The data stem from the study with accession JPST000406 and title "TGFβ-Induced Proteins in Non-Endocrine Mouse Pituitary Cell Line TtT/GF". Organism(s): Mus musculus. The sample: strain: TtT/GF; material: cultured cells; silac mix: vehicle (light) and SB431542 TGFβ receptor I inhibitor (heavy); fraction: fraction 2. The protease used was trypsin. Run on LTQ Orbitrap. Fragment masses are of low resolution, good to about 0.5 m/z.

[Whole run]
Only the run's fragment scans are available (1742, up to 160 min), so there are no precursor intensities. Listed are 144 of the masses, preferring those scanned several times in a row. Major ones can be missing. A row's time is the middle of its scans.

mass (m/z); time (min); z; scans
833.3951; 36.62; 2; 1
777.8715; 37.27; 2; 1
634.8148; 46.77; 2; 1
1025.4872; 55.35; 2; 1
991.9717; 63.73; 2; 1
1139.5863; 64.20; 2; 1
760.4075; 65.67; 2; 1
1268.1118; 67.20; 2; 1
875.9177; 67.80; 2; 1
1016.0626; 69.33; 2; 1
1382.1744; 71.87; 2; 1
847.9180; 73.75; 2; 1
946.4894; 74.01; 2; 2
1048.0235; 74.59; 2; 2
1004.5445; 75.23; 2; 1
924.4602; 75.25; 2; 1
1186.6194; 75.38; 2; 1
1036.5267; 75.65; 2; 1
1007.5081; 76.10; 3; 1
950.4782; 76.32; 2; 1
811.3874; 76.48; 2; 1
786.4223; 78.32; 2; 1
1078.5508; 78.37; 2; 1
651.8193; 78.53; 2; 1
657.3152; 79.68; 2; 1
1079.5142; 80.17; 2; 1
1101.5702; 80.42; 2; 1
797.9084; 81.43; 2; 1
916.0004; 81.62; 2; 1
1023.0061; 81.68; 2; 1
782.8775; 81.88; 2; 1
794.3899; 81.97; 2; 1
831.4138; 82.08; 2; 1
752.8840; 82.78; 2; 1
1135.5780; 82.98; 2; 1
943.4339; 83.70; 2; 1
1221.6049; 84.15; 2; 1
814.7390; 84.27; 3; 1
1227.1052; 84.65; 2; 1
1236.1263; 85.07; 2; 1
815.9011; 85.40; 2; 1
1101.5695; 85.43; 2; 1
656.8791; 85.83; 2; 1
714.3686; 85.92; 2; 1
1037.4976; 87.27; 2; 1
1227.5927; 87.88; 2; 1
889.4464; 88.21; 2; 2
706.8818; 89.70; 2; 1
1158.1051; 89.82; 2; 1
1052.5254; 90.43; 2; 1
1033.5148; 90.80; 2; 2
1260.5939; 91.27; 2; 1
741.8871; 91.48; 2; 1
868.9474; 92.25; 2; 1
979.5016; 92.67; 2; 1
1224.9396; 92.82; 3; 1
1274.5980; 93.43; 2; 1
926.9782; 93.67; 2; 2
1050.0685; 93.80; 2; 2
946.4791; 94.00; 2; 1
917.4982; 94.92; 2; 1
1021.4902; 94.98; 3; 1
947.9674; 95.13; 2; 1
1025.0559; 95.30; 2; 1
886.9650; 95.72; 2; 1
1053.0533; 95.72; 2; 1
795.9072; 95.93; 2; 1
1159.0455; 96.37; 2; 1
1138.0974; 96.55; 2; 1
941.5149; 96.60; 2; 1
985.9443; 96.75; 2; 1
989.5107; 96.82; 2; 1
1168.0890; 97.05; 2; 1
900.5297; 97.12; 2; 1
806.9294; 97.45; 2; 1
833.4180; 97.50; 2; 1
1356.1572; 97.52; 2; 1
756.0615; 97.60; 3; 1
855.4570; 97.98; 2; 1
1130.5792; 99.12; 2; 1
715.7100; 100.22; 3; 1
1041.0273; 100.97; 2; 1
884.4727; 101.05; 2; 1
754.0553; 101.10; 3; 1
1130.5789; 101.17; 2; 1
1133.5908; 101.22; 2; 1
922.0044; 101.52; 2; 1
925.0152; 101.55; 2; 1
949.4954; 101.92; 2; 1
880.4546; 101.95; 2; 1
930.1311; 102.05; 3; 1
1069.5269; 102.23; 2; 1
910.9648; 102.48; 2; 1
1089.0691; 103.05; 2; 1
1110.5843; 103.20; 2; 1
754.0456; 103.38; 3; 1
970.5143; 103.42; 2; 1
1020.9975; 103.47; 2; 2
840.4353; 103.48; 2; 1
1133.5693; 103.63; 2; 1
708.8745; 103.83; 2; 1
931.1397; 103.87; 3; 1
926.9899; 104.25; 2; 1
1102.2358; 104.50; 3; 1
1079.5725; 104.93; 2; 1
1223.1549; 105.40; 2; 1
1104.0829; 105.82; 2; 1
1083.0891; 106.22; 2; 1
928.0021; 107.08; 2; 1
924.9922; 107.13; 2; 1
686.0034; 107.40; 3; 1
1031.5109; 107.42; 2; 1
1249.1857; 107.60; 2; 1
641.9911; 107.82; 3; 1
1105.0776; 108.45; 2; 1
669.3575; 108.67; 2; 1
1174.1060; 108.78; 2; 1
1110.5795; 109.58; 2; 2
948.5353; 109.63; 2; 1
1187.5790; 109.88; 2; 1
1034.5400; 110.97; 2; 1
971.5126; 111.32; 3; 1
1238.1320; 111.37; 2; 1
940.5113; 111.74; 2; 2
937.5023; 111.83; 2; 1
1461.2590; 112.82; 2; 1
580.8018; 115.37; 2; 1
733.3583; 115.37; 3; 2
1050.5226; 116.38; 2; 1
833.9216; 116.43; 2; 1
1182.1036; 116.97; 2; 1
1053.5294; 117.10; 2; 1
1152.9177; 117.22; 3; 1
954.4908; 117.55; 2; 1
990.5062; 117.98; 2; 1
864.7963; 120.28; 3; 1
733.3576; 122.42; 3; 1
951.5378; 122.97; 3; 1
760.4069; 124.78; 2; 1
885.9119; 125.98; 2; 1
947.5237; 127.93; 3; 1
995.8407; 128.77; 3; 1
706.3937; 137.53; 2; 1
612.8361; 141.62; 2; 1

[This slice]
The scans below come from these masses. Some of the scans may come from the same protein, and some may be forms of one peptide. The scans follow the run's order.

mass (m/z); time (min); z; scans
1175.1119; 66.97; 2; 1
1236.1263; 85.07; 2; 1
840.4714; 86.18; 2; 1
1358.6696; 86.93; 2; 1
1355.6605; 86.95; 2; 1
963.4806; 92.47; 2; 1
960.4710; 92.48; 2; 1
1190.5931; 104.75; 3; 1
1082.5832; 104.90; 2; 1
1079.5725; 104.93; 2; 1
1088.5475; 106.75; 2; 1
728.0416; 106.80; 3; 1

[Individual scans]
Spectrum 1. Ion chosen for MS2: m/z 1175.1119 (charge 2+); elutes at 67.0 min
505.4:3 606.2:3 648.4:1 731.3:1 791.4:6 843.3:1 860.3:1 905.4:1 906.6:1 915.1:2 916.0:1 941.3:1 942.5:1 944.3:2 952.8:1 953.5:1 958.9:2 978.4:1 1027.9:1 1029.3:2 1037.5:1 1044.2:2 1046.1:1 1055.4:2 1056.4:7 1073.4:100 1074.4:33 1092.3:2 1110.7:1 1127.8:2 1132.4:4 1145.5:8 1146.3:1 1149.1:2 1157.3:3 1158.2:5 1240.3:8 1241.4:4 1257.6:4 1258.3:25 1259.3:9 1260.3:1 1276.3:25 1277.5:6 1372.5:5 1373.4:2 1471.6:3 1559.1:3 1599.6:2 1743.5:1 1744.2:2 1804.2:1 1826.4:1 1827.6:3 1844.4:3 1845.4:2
Ion assignments: [(505.4, "y(4)"), (606.2, "y(5)"), (791.4, "y(7)"), (1073.4, "y(10)"), (1257.6, "y(12)"), (1372.5, "y(13)"), (1471.6, "y(14)"), (1092.3, "b(10)"), (1276.3, "b(12)"), (1056.4, "y(10)-NH3"), (1240.3, "y(12)-NH3"), (1145.5, "b(11)-H2O"), (1258.3, "b(12)-H2O"), (1827.6, "b(18)-NH3"), (1074.4, "y(10) 13C"), (1241.4, "y(12)-NH3 13C"), (1259.3, "b(12)-H2O 13C"), (1277.5, "b(12) 13C")]
Top candidate: TETITGFQVDAIPANGQTPVQR[Label:13C(6)]
Estimated probability: 99%

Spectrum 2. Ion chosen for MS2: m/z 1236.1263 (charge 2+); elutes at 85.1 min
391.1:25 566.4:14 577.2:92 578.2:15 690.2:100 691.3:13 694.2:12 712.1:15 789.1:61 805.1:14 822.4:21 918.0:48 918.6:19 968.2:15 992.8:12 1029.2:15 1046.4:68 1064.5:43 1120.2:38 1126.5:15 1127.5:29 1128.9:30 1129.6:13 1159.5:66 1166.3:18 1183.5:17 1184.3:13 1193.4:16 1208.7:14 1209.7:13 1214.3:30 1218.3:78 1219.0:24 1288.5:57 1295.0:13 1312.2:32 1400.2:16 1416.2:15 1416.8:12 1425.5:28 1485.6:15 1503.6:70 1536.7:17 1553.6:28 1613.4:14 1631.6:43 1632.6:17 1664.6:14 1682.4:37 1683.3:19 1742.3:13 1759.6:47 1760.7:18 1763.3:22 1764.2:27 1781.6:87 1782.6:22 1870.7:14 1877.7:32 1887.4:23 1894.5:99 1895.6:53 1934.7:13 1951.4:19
Ion assignments: [(391.1, "y(3)"), (577.2, "y(5)"), (690.2, "y(6)"), (789.1, "y(7)"), (918.0, "y(8)"), (1046.4, "y(9)"), (1159.5, "y(10)"), (1288.5, "y(11)"), (1503.6, "y(13)"), (1631.6, "y(14)"), (1759.6, "y(15)"), (1128.9, "y(19)++"), (712.1, "b(6)"), (968.2, "b(8)"), (1183.5, "b(10)"), (1425.5, "b(12)"), (1553.6, "b(13)"), (1682.4, "b(14)"), (1781.6, "b(15)"), (1029.2, "y(9)-NH3"), (1870.7, "y(16)-NH3"), (694.2, "b(6)-H2O"), (822.4, "b(7)-H2O"), (1166.3, "b(10)-NH3"), (1536.7, "b(13)-NH3"), (1664.6, "b(14)-H2O"), (1877.7, "b(16)-NH3"), (1934.7, "b(17)-NH3"), (578.2, "y(5) 13C"), (691.3, "y(6) 13C"), (1632.6, "y(14) 13C"), (1683.3, "b(14) 13C"), (1760.7, "y(15) 13C"), (1782.6, "b(15) 13C")]
Top candidate: TLQQLQQQSQELQEVLGETDR
Estimated probability: 99%

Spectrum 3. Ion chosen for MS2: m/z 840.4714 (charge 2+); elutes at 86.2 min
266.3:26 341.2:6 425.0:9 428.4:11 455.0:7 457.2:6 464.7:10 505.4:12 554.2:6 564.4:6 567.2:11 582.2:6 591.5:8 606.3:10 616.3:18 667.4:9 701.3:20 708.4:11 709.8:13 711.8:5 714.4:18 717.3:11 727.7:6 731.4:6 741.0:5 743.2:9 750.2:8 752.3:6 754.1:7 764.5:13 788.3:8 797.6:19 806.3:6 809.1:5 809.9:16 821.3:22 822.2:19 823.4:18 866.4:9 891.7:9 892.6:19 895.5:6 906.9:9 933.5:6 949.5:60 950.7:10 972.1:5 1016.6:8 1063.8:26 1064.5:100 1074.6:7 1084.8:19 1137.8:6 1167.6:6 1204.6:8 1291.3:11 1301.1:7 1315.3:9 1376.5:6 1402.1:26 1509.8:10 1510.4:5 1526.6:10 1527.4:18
Ion assignments: [(266.3, "y(2)"), (708.4, "y(6)"), (821.3, "y(7)"), (892.6, "y(8)"), (949.5, "y(9)"), (1064.5, "y(10)"), (616.3, "b(5)"), (731.4, "b(6)"), (788.3, "b(7)"), (714.4, "b(6)-NH3"), (1509.8, "b(14)-H2O")]
Top candidate: IFQNLDGALDEVVLK[Label:13C(6)]
Estimated probability: 99%

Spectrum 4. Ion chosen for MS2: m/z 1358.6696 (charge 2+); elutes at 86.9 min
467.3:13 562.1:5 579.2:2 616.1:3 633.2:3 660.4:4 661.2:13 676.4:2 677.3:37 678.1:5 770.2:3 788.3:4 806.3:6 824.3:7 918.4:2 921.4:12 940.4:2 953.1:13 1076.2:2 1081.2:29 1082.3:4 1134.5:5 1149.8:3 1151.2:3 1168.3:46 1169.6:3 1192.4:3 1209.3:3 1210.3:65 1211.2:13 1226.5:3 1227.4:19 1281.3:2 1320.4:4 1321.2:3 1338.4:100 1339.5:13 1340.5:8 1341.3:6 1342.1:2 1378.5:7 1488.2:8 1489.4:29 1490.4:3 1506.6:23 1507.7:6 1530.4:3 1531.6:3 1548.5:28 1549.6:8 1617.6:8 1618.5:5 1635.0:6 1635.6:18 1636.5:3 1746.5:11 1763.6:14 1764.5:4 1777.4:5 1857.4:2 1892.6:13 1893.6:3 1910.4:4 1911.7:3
Ion assignments: [(467.3, "y(4)"), (677.3, "y(6)"), (921.4, "y(8)"), (1168.3, "y(10)"), (1281.3, "y(11)"), (1378.5, "y(12)"), (1506.6, "y(13)"), (1763.6, "y(15)"), (1134.5, "y(19)++"), (1227.4, "y(20)++"), (661.2, "b(5)"), (824.3, "b(6)"), (953.1, "b(7)"), (1210.3, "b(9)"), (1338.4, "b(10)"), (1548.5, "b(12)"), (788.3, "y(7)-H2O"), (1151.2, "y(10)-NH3"), (1489.4, "y(13)-NH3"), (1746.5, "y(15)-NH3"), (1192.4, "b(9)-H2O"), (1320.4, "b(10)-H2O"), (1530.4, "b(12)-H2O"), (1531.6, "b(12)-NH3"), (633.2, "a(5)"), (1081.2, "y(9) or b(8)"), (1635.6, "y(14) or b(13)"), (1892.6, "y(16) or b(15)-H2O"), (678.1, "y(6) 13C"), (1211.2, "b(9) 13C"), (1339.5, "b(10) 13C"), (1490.4, "y(13)-NH3 13C"), (1507.7, "y(13) 13C"), (1549.6, "b(12) 13C"), (1764.5, "y(15) 13C")]
Top candidate: YVWLVYEQEQPLSC[Carbamidomethyl]DEPILSNK[Label:13C(6)]
Estimated probability: 99%

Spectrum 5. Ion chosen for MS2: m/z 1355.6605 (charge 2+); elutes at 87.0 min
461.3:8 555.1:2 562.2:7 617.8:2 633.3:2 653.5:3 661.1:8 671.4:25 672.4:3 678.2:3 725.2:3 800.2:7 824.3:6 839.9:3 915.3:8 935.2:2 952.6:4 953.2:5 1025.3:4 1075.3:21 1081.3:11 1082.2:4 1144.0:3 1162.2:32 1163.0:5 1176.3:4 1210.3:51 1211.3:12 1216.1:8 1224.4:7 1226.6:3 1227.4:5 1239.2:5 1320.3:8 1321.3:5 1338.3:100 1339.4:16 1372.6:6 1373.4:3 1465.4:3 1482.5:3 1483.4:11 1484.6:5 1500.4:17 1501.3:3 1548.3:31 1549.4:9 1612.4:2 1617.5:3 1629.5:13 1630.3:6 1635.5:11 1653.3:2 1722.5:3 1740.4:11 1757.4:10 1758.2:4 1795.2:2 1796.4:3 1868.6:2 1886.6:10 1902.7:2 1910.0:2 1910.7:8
Compared with scan 4, this peptide measures about 6.02 Da lighter. Shared peaks include scan 4's b(5), b(6), b(7), b(9), b(10) and b(12). Shifted by that mass: that scan's y(6) to 671.4, y(8) to 915.3, y(10) to 1162.2, y(12) to 1372.6, y(13) to 1500.4.
Ion assignments: [(671.4, "y(6)"), (800.2, "y(7)"), (915.3, "y(8)"), (1075.3, "y(9)"), (1162.2, "y(10)"), (1372.6, "y(12)"), (1500.4, "y(13)"), (1629.5, "y(14)"), (1757.4, "y(15)"), (1886.6, "y(16)"), (1025.3, "y(17)++"), (1224.4, "y(20)++"), (562.2, "b(4)"), (661.1, "b(5)"), (824.3, "b(6)"), (953.2, "b(7)"), (1081.3, "b(8)"), (1210.3, "b(9)"), (1338.3, "b(10)"), (1548.3, "b(12)"), (1635.5, "b(13)"), (1910.7, "b(15)"), (1482.5, "y(13)-H2O"), (1483.4, "y(13)-NH3"), (1612.4, "y(14)-NH3"), (1740.4, "y(15)-NH3"), (1868.6, "y(16)-H2O"), (935.2, "b(7)-H2O"), (1320.3, "b(10)-H2O"), (1617.5, "b(13)-H2O"), (633.3, "a(5)"), (672.4, "y(6) 13C"), (1082.2, "b(8) 13C"), (1211.3, "b(9) 13C"), (1339.4, "b(10) 13C"), (1373.4, "y(12) 13C"), (1484.6, "y(13)-NH3 13C"), (1501.3, "y(13) 13C"), (1549.4, "b(12) 13C"), (1758.2, "y(15) 13C")]
Top candidate: YVWLVYEQEQPLSC[Carbamidomethyl]DEPILSNK
Estimated probability: 99%

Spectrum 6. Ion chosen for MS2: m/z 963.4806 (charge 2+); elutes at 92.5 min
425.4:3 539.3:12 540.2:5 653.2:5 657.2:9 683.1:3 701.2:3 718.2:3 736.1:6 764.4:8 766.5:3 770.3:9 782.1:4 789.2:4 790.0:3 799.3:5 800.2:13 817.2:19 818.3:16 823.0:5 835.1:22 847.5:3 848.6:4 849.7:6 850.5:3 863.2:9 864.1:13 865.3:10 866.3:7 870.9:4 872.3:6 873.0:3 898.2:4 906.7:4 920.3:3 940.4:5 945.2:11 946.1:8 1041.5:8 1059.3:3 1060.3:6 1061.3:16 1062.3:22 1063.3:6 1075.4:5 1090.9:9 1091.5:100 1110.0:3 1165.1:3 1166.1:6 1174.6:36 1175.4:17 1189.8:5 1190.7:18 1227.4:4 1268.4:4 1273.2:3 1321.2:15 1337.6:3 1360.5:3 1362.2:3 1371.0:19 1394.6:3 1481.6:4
Ion assignments: [(425.4, "y(3)"), (653.2, "y(5)"), (766.5, "y(6)"), (1091.5, "y(9)"), (1190.7, "y(10)"), (1337.6, "y(11)"), (1394.6, "y(12)"), (1481.6, "y(13)"), (870.9, "y(16)++"), (736.1, "b(8)"), (835.1, "b(9)"), (718.2, "b(8)-H2O"), (817.2, "b(9)-H2O")]
Top candidate: NASGDSGFVPNNILDIMR[Label:13C(6)]
Estimated probability: 99%

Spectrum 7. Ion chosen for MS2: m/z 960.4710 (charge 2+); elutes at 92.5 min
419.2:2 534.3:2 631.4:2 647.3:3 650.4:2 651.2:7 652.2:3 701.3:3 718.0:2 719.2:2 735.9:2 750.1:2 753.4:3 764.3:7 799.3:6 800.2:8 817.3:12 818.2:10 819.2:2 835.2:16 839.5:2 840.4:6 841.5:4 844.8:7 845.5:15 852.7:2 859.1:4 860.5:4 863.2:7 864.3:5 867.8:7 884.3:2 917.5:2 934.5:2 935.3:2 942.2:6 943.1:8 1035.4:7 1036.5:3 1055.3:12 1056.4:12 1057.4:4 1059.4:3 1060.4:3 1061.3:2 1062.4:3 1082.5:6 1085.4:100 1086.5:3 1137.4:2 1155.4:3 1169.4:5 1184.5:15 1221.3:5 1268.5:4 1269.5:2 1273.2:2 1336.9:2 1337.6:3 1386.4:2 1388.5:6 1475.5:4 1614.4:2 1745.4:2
Compared with scan 6, this peptide measures about 6.02 Da lighter. Recurring here: scan 6's b(9). Shifted by that mass: that scan's y(3) to 419.2, y(5) to 647.3, y(9) to 1085.4, y(10) to 1184.5, y(12) to 1388.5.
Ion assignments: [(419.2, "y(3)"), (647.3, "y(5)"), (1085.4, "y(9)"), (1184.5, "y(10)"), (1388.5, "y(12)"), (867.8, "y(16)++"), (835.2, "b(9)"), (1273.2, "b(13)"), (1386.4, "b(14)"), (1614.4, "b(16)"), (718.0, "b(8)-H2O"), (719.2, "b(8)-NH3"), (817.3, "b(9)-H2O"), (1086.5, "y(9) 13C")]
Top candidate: NASGDSGFVPNNILDIMR
Estimated probability: 99%

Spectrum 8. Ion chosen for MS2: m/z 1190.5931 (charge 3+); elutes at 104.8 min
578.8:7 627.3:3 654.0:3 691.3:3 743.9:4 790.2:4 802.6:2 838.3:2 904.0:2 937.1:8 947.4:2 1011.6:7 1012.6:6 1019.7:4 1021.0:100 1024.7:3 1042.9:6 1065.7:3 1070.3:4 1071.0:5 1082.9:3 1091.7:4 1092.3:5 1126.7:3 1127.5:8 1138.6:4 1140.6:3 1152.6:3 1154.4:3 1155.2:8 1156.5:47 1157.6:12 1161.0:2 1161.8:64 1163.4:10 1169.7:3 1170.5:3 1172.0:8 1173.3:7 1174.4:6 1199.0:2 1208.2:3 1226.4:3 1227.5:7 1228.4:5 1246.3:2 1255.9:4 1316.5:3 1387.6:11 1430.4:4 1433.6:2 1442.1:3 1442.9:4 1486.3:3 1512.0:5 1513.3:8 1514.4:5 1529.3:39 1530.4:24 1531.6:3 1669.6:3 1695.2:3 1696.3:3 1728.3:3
Ion assignments: [(627.3, "y(5)"), (790.2, "y(6)"), (1156.5, "y(10)"), (1227.5, "y(11)"), (1387.6, "y(12)"), (937.1, "y(17)++"), (1021.0, "y(19)++"), (1127.5, "y(21)++"), (947.4, "b(8)"), (1316.5, "b(12)"), (1172.0, "b(22)++"), (1695.2, "b(32)++"), (1138.6, "y(10)-H2O"), (1082.9, "b(21)-H2O++"), (1163.4, "y(22)++ or b(22)-H2O++"), (1157.6, "y(10) 13C")]
Top candidate: C[Carbamidomethyl]LGELIC[Carbamidomethyl]TLNAANVPAGTEVVC[Carbamidomethyl]APPTAYIDFAR[Label:13C(6)]
Estimated probability: 90%

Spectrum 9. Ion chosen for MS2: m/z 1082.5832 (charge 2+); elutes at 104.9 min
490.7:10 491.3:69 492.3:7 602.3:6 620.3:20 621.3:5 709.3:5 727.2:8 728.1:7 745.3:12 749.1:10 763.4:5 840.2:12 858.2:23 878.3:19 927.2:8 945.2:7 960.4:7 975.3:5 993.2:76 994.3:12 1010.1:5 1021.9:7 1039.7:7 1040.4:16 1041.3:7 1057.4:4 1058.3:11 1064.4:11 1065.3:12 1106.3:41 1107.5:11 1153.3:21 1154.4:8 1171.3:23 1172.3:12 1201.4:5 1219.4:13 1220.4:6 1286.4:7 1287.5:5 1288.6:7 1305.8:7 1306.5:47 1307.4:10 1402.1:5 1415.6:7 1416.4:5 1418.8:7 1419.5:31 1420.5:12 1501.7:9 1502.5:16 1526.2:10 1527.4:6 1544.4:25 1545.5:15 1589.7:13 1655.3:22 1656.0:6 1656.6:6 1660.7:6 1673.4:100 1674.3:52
Ion assignments: [(491.3, "y(4)"), (620.3, "y(5)"), (749.1, "y(6)"), (878.3, "y(7)"), (993.2, "y(8)"), (1106.3, "y(9)"), (1219.4, "y(10)"), (1306.5, "y(11)"), (1419.5, "y(12)"), (1589.7, "y(14)"), (1660.7, "y(15)"), (960.4, "y(18)++"), (745.3, "b(8)"), (858.2, "b(9)"), (945.2, "b(10)"), (1058.3, "b(11)"), (1171.3, "b(12)"), (1286.4, "b(13)"), (1415.6, "b(14)"), (1544.4, "b(15)"), (1673.4, "b(16)"), (975.3, "y(8)-H2O"), (1201.4, "y(10)-H2O"), (1288.6, "y(11)-H2O"), (727.2, "b(8)-H2O"), (840.2, "b(9)-H2O"), (927.2, "b(10)-H2O"), (1040.4, "b(11)-H2O"), (1153.3, "b(12)-H2O"), (492.3, "y(4) 13C"), (621.3, "y(5) 13C"), (994.3, "y(8) 13C"), (1041.3, "b(11)-H2O 13C"), (1107.5, "y(9) 13C"), (1154.4, "b(12)-H2O 13C"), (1172.3, "b(12) 13C"), (1220.4, "y(10) 13C"), (1287.5, "b(13) 13C"), (1307.4, "y(11) 13C"), (1416.4, "b(14) 13C"), (1420.5, "y(12) 13C"), (1545.5, "b(15) 13C"), (1674.3, "b(16) 13C")]
Top candidate: MITSAAGIISLLDEEEPQLK[Label:13C(6)]
Estimated probability: 99%

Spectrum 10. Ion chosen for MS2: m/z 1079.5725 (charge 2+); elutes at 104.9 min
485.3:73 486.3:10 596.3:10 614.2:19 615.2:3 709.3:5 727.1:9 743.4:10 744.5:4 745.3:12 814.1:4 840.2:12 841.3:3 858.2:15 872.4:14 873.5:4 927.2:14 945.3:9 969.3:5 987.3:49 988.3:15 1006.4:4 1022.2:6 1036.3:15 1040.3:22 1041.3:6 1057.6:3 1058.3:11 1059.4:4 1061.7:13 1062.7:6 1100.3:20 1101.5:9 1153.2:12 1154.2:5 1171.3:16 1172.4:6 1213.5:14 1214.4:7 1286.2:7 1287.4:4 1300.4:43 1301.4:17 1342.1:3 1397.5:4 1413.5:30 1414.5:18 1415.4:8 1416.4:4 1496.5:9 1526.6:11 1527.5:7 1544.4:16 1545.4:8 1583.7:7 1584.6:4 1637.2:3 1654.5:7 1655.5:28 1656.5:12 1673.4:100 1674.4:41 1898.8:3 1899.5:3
Relative to scan 9, the neutral mass is about 6.02 Da lighter. Shared peaks include that scan's b(8), b(9), b(10), b(11), b(12), b(15) and b(16). Moved by the same mass: scan 9's y(4) to 485.3, y(5) to 614.2, y(6) to 743.4, y(7) to 872.4, y(8) to 987.3.
Ion assignments: [(485.3, "y(4)"), (614.2, "y(5)"), (743.4, "y(6)"), (872.4, "y(7)"), (987.3, "y(8)"), (1100.3, "y(9)"), (1213.5, "y(10)"), (1300.4, "y(11)"), (1413.5, "y(12)"), (1583.7, "y(14)"), (1654.5, "y(15)"), (745.3, "b(8)"), (858.2, "b(9)"), (945.3, "b(10)"), (1058.3, "b(11)"), (1171.3, "b(12)"), (1544.4, "b(15)"), (1673.4, "b(16)"), (1898.8, "b(18)"), (596.3, "y(5)-H2O"), (969.3, "y(8)-H2O"), (727.1, "b(8)-H2O"), (840.2, "b(9)-H2O"), (927.2, "b(10)-H2O"), (1040.3, "b(11)-H2O"), (1397.5, "b(14)-H2O"), (1655.5, "b(16)-H2O"), (1526.6, "y(13) or b(15)-H2O"), (486.3, "y(4) 13C"), (615.2, "y(5) 13C"), (744.5, "y(6) 13C"), (841.3, "b(9)-H2O 13C"), (873.5, "y(7) 13C"), (988.3, "y(8) 13C"), (1041.3, "b(11)-H2O 13C"), (1059.4, "b(11) 13C"), (1101.5, "y(9) 13C"), (1172.4, "b(12) 13C"), (1214.4, "y(10) 13C"), (1301.4, "y(11) 13C"), (1414.5, "y(12) 13C"), (1545.4, "b(15) 13C"), (1584.6, "y(14) 13C"), (1656.5, "b(16)-H2O 13C"), (1674.4, "b(16) 13C")]
Top candidate: MITSAAGIISLLDEEEPQLK
Estimated probability: 99%

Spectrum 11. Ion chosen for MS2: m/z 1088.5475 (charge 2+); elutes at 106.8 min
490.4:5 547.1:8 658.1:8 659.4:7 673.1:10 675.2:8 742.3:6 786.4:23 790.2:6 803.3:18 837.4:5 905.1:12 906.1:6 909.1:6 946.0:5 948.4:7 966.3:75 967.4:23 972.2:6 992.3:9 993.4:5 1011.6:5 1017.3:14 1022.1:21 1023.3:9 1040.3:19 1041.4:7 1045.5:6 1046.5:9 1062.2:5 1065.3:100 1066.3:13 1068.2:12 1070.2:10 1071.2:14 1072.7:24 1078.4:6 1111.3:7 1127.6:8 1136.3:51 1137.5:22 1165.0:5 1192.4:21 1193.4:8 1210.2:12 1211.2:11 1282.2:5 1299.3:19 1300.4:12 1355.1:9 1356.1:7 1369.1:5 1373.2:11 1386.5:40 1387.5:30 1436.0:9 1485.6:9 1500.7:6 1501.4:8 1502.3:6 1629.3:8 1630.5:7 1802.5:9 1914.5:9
Ion assignments: [(547.1, "y(5)"), (675.2, "y(6)"), (803.3, "y(7)"), (966.3, "y(8)"), (1065.3, "y(9)"), (1136.3, "y(10)"), (1299.3, "y(11)"), (1386.5, "y(12)"), (946.0, "y(16)++"), (790.2, "b(7)"), (1040.3, "b(9)"), (1111.3, "b(10)"), (1501.4, "b(13)"), (658.1, "y(6)-NH3"), (1192.4, "b(11)-H2O"), (967.4, "y(8) 13C"), (1041.4, "b(9) 13C"), (1066.3, "y(9) 13C"), (1137.5, "y(10) 13C"), (1193.4, "b(11)-H2O 13C"), (1300.4, "y(11) 13C"), (1387.5, "y(12) 13C"), (1502.3, "b(13) 13C")]
Top candidate: VSVLDYLSYAVYQQGDLDK
Estimated probability: 99%

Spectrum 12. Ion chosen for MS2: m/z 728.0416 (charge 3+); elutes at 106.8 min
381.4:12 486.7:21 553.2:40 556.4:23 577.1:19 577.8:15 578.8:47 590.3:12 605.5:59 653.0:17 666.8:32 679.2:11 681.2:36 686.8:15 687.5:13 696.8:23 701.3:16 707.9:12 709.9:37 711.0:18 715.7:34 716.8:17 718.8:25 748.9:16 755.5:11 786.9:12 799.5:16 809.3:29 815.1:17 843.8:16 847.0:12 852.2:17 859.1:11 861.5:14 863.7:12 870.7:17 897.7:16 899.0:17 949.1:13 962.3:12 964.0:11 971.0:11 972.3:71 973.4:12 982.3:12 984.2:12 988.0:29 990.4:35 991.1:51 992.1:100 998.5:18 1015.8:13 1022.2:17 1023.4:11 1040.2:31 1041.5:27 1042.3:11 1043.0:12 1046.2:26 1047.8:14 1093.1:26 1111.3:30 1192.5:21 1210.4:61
Relative to scan 11, this peptide measures about 6.02 Da heavier. Shared peaks include scan 11's b(9) and b(10). Shifted by that mass: that scan's y(5) to 553.2, y(6) to 681.2, y(7) to 809.3, y(8) to 972.3.
Ion assignments: [(553.2, "y(5)"), (681.2, "y(6)"), (809.3, "y(7)"), (972.3, "y(8)"), (486.7, "y(8)++"), (653.0, "y(11)++"), (696.8, "y(12)++"), (998.5, "y(17)++"), (1040.2, "b(9)"), (1111.3, "b(10)"), (556.4, "b(10)++"), (1210.4, "b(11)"), (605.5, "b(11)++"), (843.8, "b(15)++"), (949.1, "y(16)++ or b(17)-H2O++"), (973.4, "y(8) 13C")]
Top candidate: VSVLDYLSYAVYQQGDLDK[Label:13C(6)]
Estimated probability: 99%

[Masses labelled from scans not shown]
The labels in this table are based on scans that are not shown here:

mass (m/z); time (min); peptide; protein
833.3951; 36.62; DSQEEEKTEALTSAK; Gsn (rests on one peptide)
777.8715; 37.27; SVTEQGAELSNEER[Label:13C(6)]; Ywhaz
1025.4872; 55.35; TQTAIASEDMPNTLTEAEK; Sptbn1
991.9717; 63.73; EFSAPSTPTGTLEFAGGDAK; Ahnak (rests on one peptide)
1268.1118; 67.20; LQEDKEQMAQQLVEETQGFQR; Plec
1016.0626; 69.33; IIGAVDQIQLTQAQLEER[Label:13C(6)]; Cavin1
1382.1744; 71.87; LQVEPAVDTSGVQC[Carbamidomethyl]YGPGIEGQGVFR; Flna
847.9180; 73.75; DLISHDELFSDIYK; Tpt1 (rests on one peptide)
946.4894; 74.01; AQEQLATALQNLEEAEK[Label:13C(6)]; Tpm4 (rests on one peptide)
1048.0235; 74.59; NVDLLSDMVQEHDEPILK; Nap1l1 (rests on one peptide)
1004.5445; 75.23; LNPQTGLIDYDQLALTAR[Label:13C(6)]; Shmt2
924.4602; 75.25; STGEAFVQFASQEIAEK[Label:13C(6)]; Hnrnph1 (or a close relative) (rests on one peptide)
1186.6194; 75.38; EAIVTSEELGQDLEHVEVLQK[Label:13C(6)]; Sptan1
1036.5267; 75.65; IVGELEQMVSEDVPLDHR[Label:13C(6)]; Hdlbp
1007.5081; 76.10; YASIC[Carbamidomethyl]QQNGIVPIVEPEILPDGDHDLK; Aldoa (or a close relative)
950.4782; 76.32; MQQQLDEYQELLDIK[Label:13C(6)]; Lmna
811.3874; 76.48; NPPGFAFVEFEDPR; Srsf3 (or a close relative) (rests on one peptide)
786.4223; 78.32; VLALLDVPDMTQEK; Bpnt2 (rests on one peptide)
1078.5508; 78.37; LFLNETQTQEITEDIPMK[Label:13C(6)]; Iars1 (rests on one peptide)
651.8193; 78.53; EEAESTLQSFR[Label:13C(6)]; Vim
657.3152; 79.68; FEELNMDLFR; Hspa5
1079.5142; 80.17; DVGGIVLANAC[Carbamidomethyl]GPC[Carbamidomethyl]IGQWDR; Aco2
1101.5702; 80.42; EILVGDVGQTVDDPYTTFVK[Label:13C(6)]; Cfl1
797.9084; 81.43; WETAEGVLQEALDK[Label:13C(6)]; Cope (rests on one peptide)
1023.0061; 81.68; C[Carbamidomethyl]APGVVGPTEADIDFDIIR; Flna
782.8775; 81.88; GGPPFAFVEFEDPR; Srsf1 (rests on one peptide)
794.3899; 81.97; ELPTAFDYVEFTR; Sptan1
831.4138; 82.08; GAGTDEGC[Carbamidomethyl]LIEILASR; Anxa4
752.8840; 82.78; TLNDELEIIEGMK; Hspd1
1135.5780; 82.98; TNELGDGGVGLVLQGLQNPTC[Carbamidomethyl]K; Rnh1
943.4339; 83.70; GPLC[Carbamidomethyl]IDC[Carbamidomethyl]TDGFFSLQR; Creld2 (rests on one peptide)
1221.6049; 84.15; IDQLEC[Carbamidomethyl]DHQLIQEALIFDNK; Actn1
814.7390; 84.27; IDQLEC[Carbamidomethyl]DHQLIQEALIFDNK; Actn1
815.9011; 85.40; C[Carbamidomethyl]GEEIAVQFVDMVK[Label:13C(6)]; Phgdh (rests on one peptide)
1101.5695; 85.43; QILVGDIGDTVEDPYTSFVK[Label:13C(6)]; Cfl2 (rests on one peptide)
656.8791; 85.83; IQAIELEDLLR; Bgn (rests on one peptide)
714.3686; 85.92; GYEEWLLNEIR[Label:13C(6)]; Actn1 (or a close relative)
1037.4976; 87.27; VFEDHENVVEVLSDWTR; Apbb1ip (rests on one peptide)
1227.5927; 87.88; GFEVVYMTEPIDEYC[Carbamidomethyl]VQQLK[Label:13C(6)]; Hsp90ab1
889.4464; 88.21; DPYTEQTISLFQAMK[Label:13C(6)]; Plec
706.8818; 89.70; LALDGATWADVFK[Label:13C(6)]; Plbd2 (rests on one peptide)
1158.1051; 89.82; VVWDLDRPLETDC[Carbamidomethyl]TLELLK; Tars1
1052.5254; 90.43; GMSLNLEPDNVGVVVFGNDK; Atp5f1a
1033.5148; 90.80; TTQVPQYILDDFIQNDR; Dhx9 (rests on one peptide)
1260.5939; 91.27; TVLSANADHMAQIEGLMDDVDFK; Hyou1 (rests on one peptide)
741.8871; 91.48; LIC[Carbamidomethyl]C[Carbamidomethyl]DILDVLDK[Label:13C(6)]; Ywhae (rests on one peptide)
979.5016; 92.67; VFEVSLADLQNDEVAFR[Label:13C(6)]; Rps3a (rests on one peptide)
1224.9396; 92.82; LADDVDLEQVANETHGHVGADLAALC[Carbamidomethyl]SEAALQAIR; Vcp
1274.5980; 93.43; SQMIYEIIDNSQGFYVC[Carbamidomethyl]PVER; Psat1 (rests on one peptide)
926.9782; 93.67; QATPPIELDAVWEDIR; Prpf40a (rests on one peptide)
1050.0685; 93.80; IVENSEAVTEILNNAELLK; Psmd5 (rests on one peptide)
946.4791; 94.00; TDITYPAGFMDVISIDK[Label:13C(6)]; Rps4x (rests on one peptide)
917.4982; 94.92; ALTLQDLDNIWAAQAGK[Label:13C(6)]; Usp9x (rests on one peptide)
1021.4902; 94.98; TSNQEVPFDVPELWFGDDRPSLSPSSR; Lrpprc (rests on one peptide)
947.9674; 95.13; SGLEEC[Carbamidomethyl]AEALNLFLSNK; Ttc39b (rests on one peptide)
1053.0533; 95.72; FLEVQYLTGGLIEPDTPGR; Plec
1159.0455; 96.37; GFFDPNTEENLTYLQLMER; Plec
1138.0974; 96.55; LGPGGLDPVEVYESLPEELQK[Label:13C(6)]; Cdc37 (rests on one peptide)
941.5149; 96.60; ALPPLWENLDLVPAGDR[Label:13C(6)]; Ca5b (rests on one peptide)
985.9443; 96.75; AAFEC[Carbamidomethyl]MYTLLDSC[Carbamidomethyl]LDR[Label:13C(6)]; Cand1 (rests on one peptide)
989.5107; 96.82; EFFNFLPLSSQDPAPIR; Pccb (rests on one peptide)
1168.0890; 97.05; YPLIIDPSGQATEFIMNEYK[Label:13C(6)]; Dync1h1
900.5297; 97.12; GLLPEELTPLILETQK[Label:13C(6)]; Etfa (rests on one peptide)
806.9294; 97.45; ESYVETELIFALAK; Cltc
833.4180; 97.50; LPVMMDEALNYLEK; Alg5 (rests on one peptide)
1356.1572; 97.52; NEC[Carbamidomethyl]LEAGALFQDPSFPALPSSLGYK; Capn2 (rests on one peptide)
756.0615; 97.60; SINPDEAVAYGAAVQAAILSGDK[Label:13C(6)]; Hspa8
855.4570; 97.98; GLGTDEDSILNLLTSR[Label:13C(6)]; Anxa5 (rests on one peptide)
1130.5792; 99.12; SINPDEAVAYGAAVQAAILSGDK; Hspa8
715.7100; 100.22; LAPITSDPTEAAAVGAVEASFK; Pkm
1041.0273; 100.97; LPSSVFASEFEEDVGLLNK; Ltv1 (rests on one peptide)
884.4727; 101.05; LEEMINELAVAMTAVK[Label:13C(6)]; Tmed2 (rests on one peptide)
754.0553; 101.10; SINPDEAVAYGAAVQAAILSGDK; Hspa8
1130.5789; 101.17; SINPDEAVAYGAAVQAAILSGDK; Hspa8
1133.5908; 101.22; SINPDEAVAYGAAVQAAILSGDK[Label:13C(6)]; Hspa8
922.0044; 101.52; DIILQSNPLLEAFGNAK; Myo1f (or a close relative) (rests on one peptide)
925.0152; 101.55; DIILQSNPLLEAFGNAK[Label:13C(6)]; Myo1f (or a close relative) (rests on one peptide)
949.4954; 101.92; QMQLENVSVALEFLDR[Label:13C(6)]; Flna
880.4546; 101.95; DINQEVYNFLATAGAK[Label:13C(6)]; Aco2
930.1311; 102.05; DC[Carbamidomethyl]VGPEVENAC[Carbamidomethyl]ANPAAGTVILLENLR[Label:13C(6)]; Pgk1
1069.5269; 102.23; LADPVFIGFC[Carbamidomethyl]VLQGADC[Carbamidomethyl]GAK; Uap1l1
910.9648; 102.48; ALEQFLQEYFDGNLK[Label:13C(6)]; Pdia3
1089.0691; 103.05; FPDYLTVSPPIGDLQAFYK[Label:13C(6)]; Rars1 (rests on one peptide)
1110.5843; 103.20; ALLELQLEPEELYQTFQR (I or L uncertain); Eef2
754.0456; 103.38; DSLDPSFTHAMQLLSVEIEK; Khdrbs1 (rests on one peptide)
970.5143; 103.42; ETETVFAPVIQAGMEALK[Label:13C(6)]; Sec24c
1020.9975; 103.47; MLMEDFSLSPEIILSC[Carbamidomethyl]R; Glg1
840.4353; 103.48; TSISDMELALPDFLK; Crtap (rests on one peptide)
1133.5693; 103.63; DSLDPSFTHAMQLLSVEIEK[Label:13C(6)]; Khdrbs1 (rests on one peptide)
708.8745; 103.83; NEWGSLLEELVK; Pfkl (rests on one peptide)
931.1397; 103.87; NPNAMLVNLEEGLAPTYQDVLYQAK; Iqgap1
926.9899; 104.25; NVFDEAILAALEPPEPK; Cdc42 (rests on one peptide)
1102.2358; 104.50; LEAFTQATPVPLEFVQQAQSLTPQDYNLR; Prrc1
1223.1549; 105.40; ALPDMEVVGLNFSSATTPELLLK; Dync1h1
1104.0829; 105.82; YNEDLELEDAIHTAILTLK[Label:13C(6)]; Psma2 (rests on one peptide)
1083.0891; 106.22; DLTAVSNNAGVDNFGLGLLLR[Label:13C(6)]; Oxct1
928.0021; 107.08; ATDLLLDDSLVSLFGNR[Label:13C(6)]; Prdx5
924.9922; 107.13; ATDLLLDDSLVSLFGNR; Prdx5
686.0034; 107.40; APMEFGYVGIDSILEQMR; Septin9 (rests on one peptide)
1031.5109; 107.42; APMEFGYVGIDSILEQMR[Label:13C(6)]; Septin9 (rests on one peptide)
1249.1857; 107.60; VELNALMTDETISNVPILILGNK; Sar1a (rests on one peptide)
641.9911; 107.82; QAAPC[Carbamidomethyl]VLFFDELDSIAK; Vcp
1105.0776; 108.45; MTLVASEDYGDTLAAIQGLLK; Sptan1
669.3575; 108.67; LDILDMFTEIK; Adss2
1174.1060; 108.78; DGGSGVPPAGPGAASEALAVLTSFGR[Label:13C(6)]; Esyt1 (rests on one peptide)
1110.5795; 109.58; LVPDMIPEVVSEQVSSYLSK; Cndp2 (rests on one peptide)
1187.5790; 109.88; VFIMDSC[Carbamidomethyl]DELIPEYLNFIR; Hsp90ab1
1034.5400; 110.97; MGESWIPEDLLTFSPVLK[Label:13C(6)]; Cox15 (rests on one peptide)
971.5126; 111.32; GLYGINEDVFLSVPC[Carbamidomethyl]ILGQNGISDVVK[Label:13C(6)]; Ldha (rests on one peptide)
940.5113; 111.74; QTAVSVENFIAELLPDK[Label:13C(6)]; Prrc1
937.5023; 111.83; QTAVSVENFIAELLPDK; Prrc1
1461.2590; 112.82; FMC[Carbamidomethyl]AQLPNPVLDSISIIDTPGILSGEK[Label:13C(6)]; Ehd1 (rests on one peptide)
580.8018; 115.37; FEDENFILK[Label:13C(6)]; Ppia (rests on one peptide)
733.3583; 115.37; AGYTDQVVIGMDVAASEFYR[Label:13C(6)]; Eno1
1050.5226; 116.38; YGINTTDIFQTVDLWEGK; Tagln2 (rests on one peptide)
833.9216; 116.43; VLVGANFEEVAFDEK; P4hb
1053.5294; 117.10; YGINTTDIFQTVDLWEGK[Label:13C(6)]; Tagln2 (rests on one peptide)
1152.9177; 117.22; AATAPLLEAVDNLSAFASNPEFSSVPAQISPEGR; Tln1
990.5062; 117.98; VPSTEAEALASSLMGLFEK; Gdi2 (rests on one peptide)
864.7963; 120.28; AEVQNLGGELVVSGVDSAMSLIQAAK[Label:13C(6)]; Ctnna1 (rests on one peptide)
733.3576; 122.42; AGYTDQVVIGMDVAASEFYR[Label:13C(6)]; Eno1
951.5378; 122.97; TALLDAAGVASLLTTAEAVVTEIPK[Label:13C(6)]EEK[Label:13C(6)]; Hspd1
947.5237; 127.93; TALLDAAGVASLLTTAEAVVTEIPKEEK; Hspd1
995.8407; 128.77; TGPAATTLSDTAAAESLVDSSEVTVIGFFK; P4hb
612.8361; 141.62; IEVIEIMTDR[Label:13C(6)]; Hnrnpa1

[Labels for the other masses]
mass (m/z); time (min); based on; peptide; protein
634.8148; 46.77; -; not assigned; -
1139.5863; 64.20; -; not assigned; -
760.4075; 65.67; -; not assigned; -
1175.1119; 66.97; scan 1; TETITGFQVDAIPANGQTPVQR[Label:13C(6)]; Fn1
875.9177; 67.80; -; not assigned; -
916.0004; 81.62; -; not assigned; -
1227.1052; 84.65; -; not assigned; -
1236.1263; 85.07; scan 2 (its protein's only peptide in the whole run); TLQQLQQQSQELQEVLGETDR; Tcirg1 (rests on one peptide)
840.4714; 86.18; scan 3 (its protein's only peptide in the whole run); IFQNLDGALDEVVLK[Label:13C(6)]; Plod1 (rests on one peptide)
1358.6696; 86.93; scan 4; YVWLVYEQEQPLSC[Carbamidomethyl]DEPILSNK[Label:13C(6)]; Pebp1
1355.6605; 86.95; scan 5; YVWLVYEQEQPLSC[Carbamidomethyl]DEPILSNK; Pebp1
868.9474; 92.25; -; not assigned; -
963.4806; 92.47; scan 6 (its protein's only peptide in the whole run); NASGDSGFVPNNILDIMR[Label:13C(6)]; Eps8 (rests on one peptide)
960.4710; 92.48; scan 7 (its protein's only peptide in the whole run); NASGDSGFVPNNILDIMR; Eps8 (rests on one peptide)
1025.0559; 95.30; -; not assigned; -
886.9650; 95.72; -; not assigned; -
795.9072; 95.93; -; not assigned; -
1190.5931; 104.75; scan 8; C[Carbamidomethyl]LGELIC[Carbamidomethyl]TLNAANVPAGTEVVC[Carbamidomethyl]APPTAYIDFAR[Label:13C(6)]; Tpi1
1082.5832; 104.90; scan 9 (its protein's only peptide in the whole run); MITSAAGIISLLDEEEPQLK[Label:13C(6)]; Psmd1 (rests on one peptide)
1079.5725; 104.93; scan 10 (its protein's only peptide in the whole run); MITSAAGIISLLDEEEPQLK; Psmd1 (rests on one peptide)
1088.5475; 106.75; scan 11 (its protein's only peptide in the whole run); VSVLDYLSYAVYQQGDLDK; P4ha1 (rests on one peptide)
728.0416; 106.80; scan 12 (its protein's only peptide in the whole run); VSVLDYLSYAVYQQGDLDK[Label:13C(6)]; P4ha1 (rests on one peptide)
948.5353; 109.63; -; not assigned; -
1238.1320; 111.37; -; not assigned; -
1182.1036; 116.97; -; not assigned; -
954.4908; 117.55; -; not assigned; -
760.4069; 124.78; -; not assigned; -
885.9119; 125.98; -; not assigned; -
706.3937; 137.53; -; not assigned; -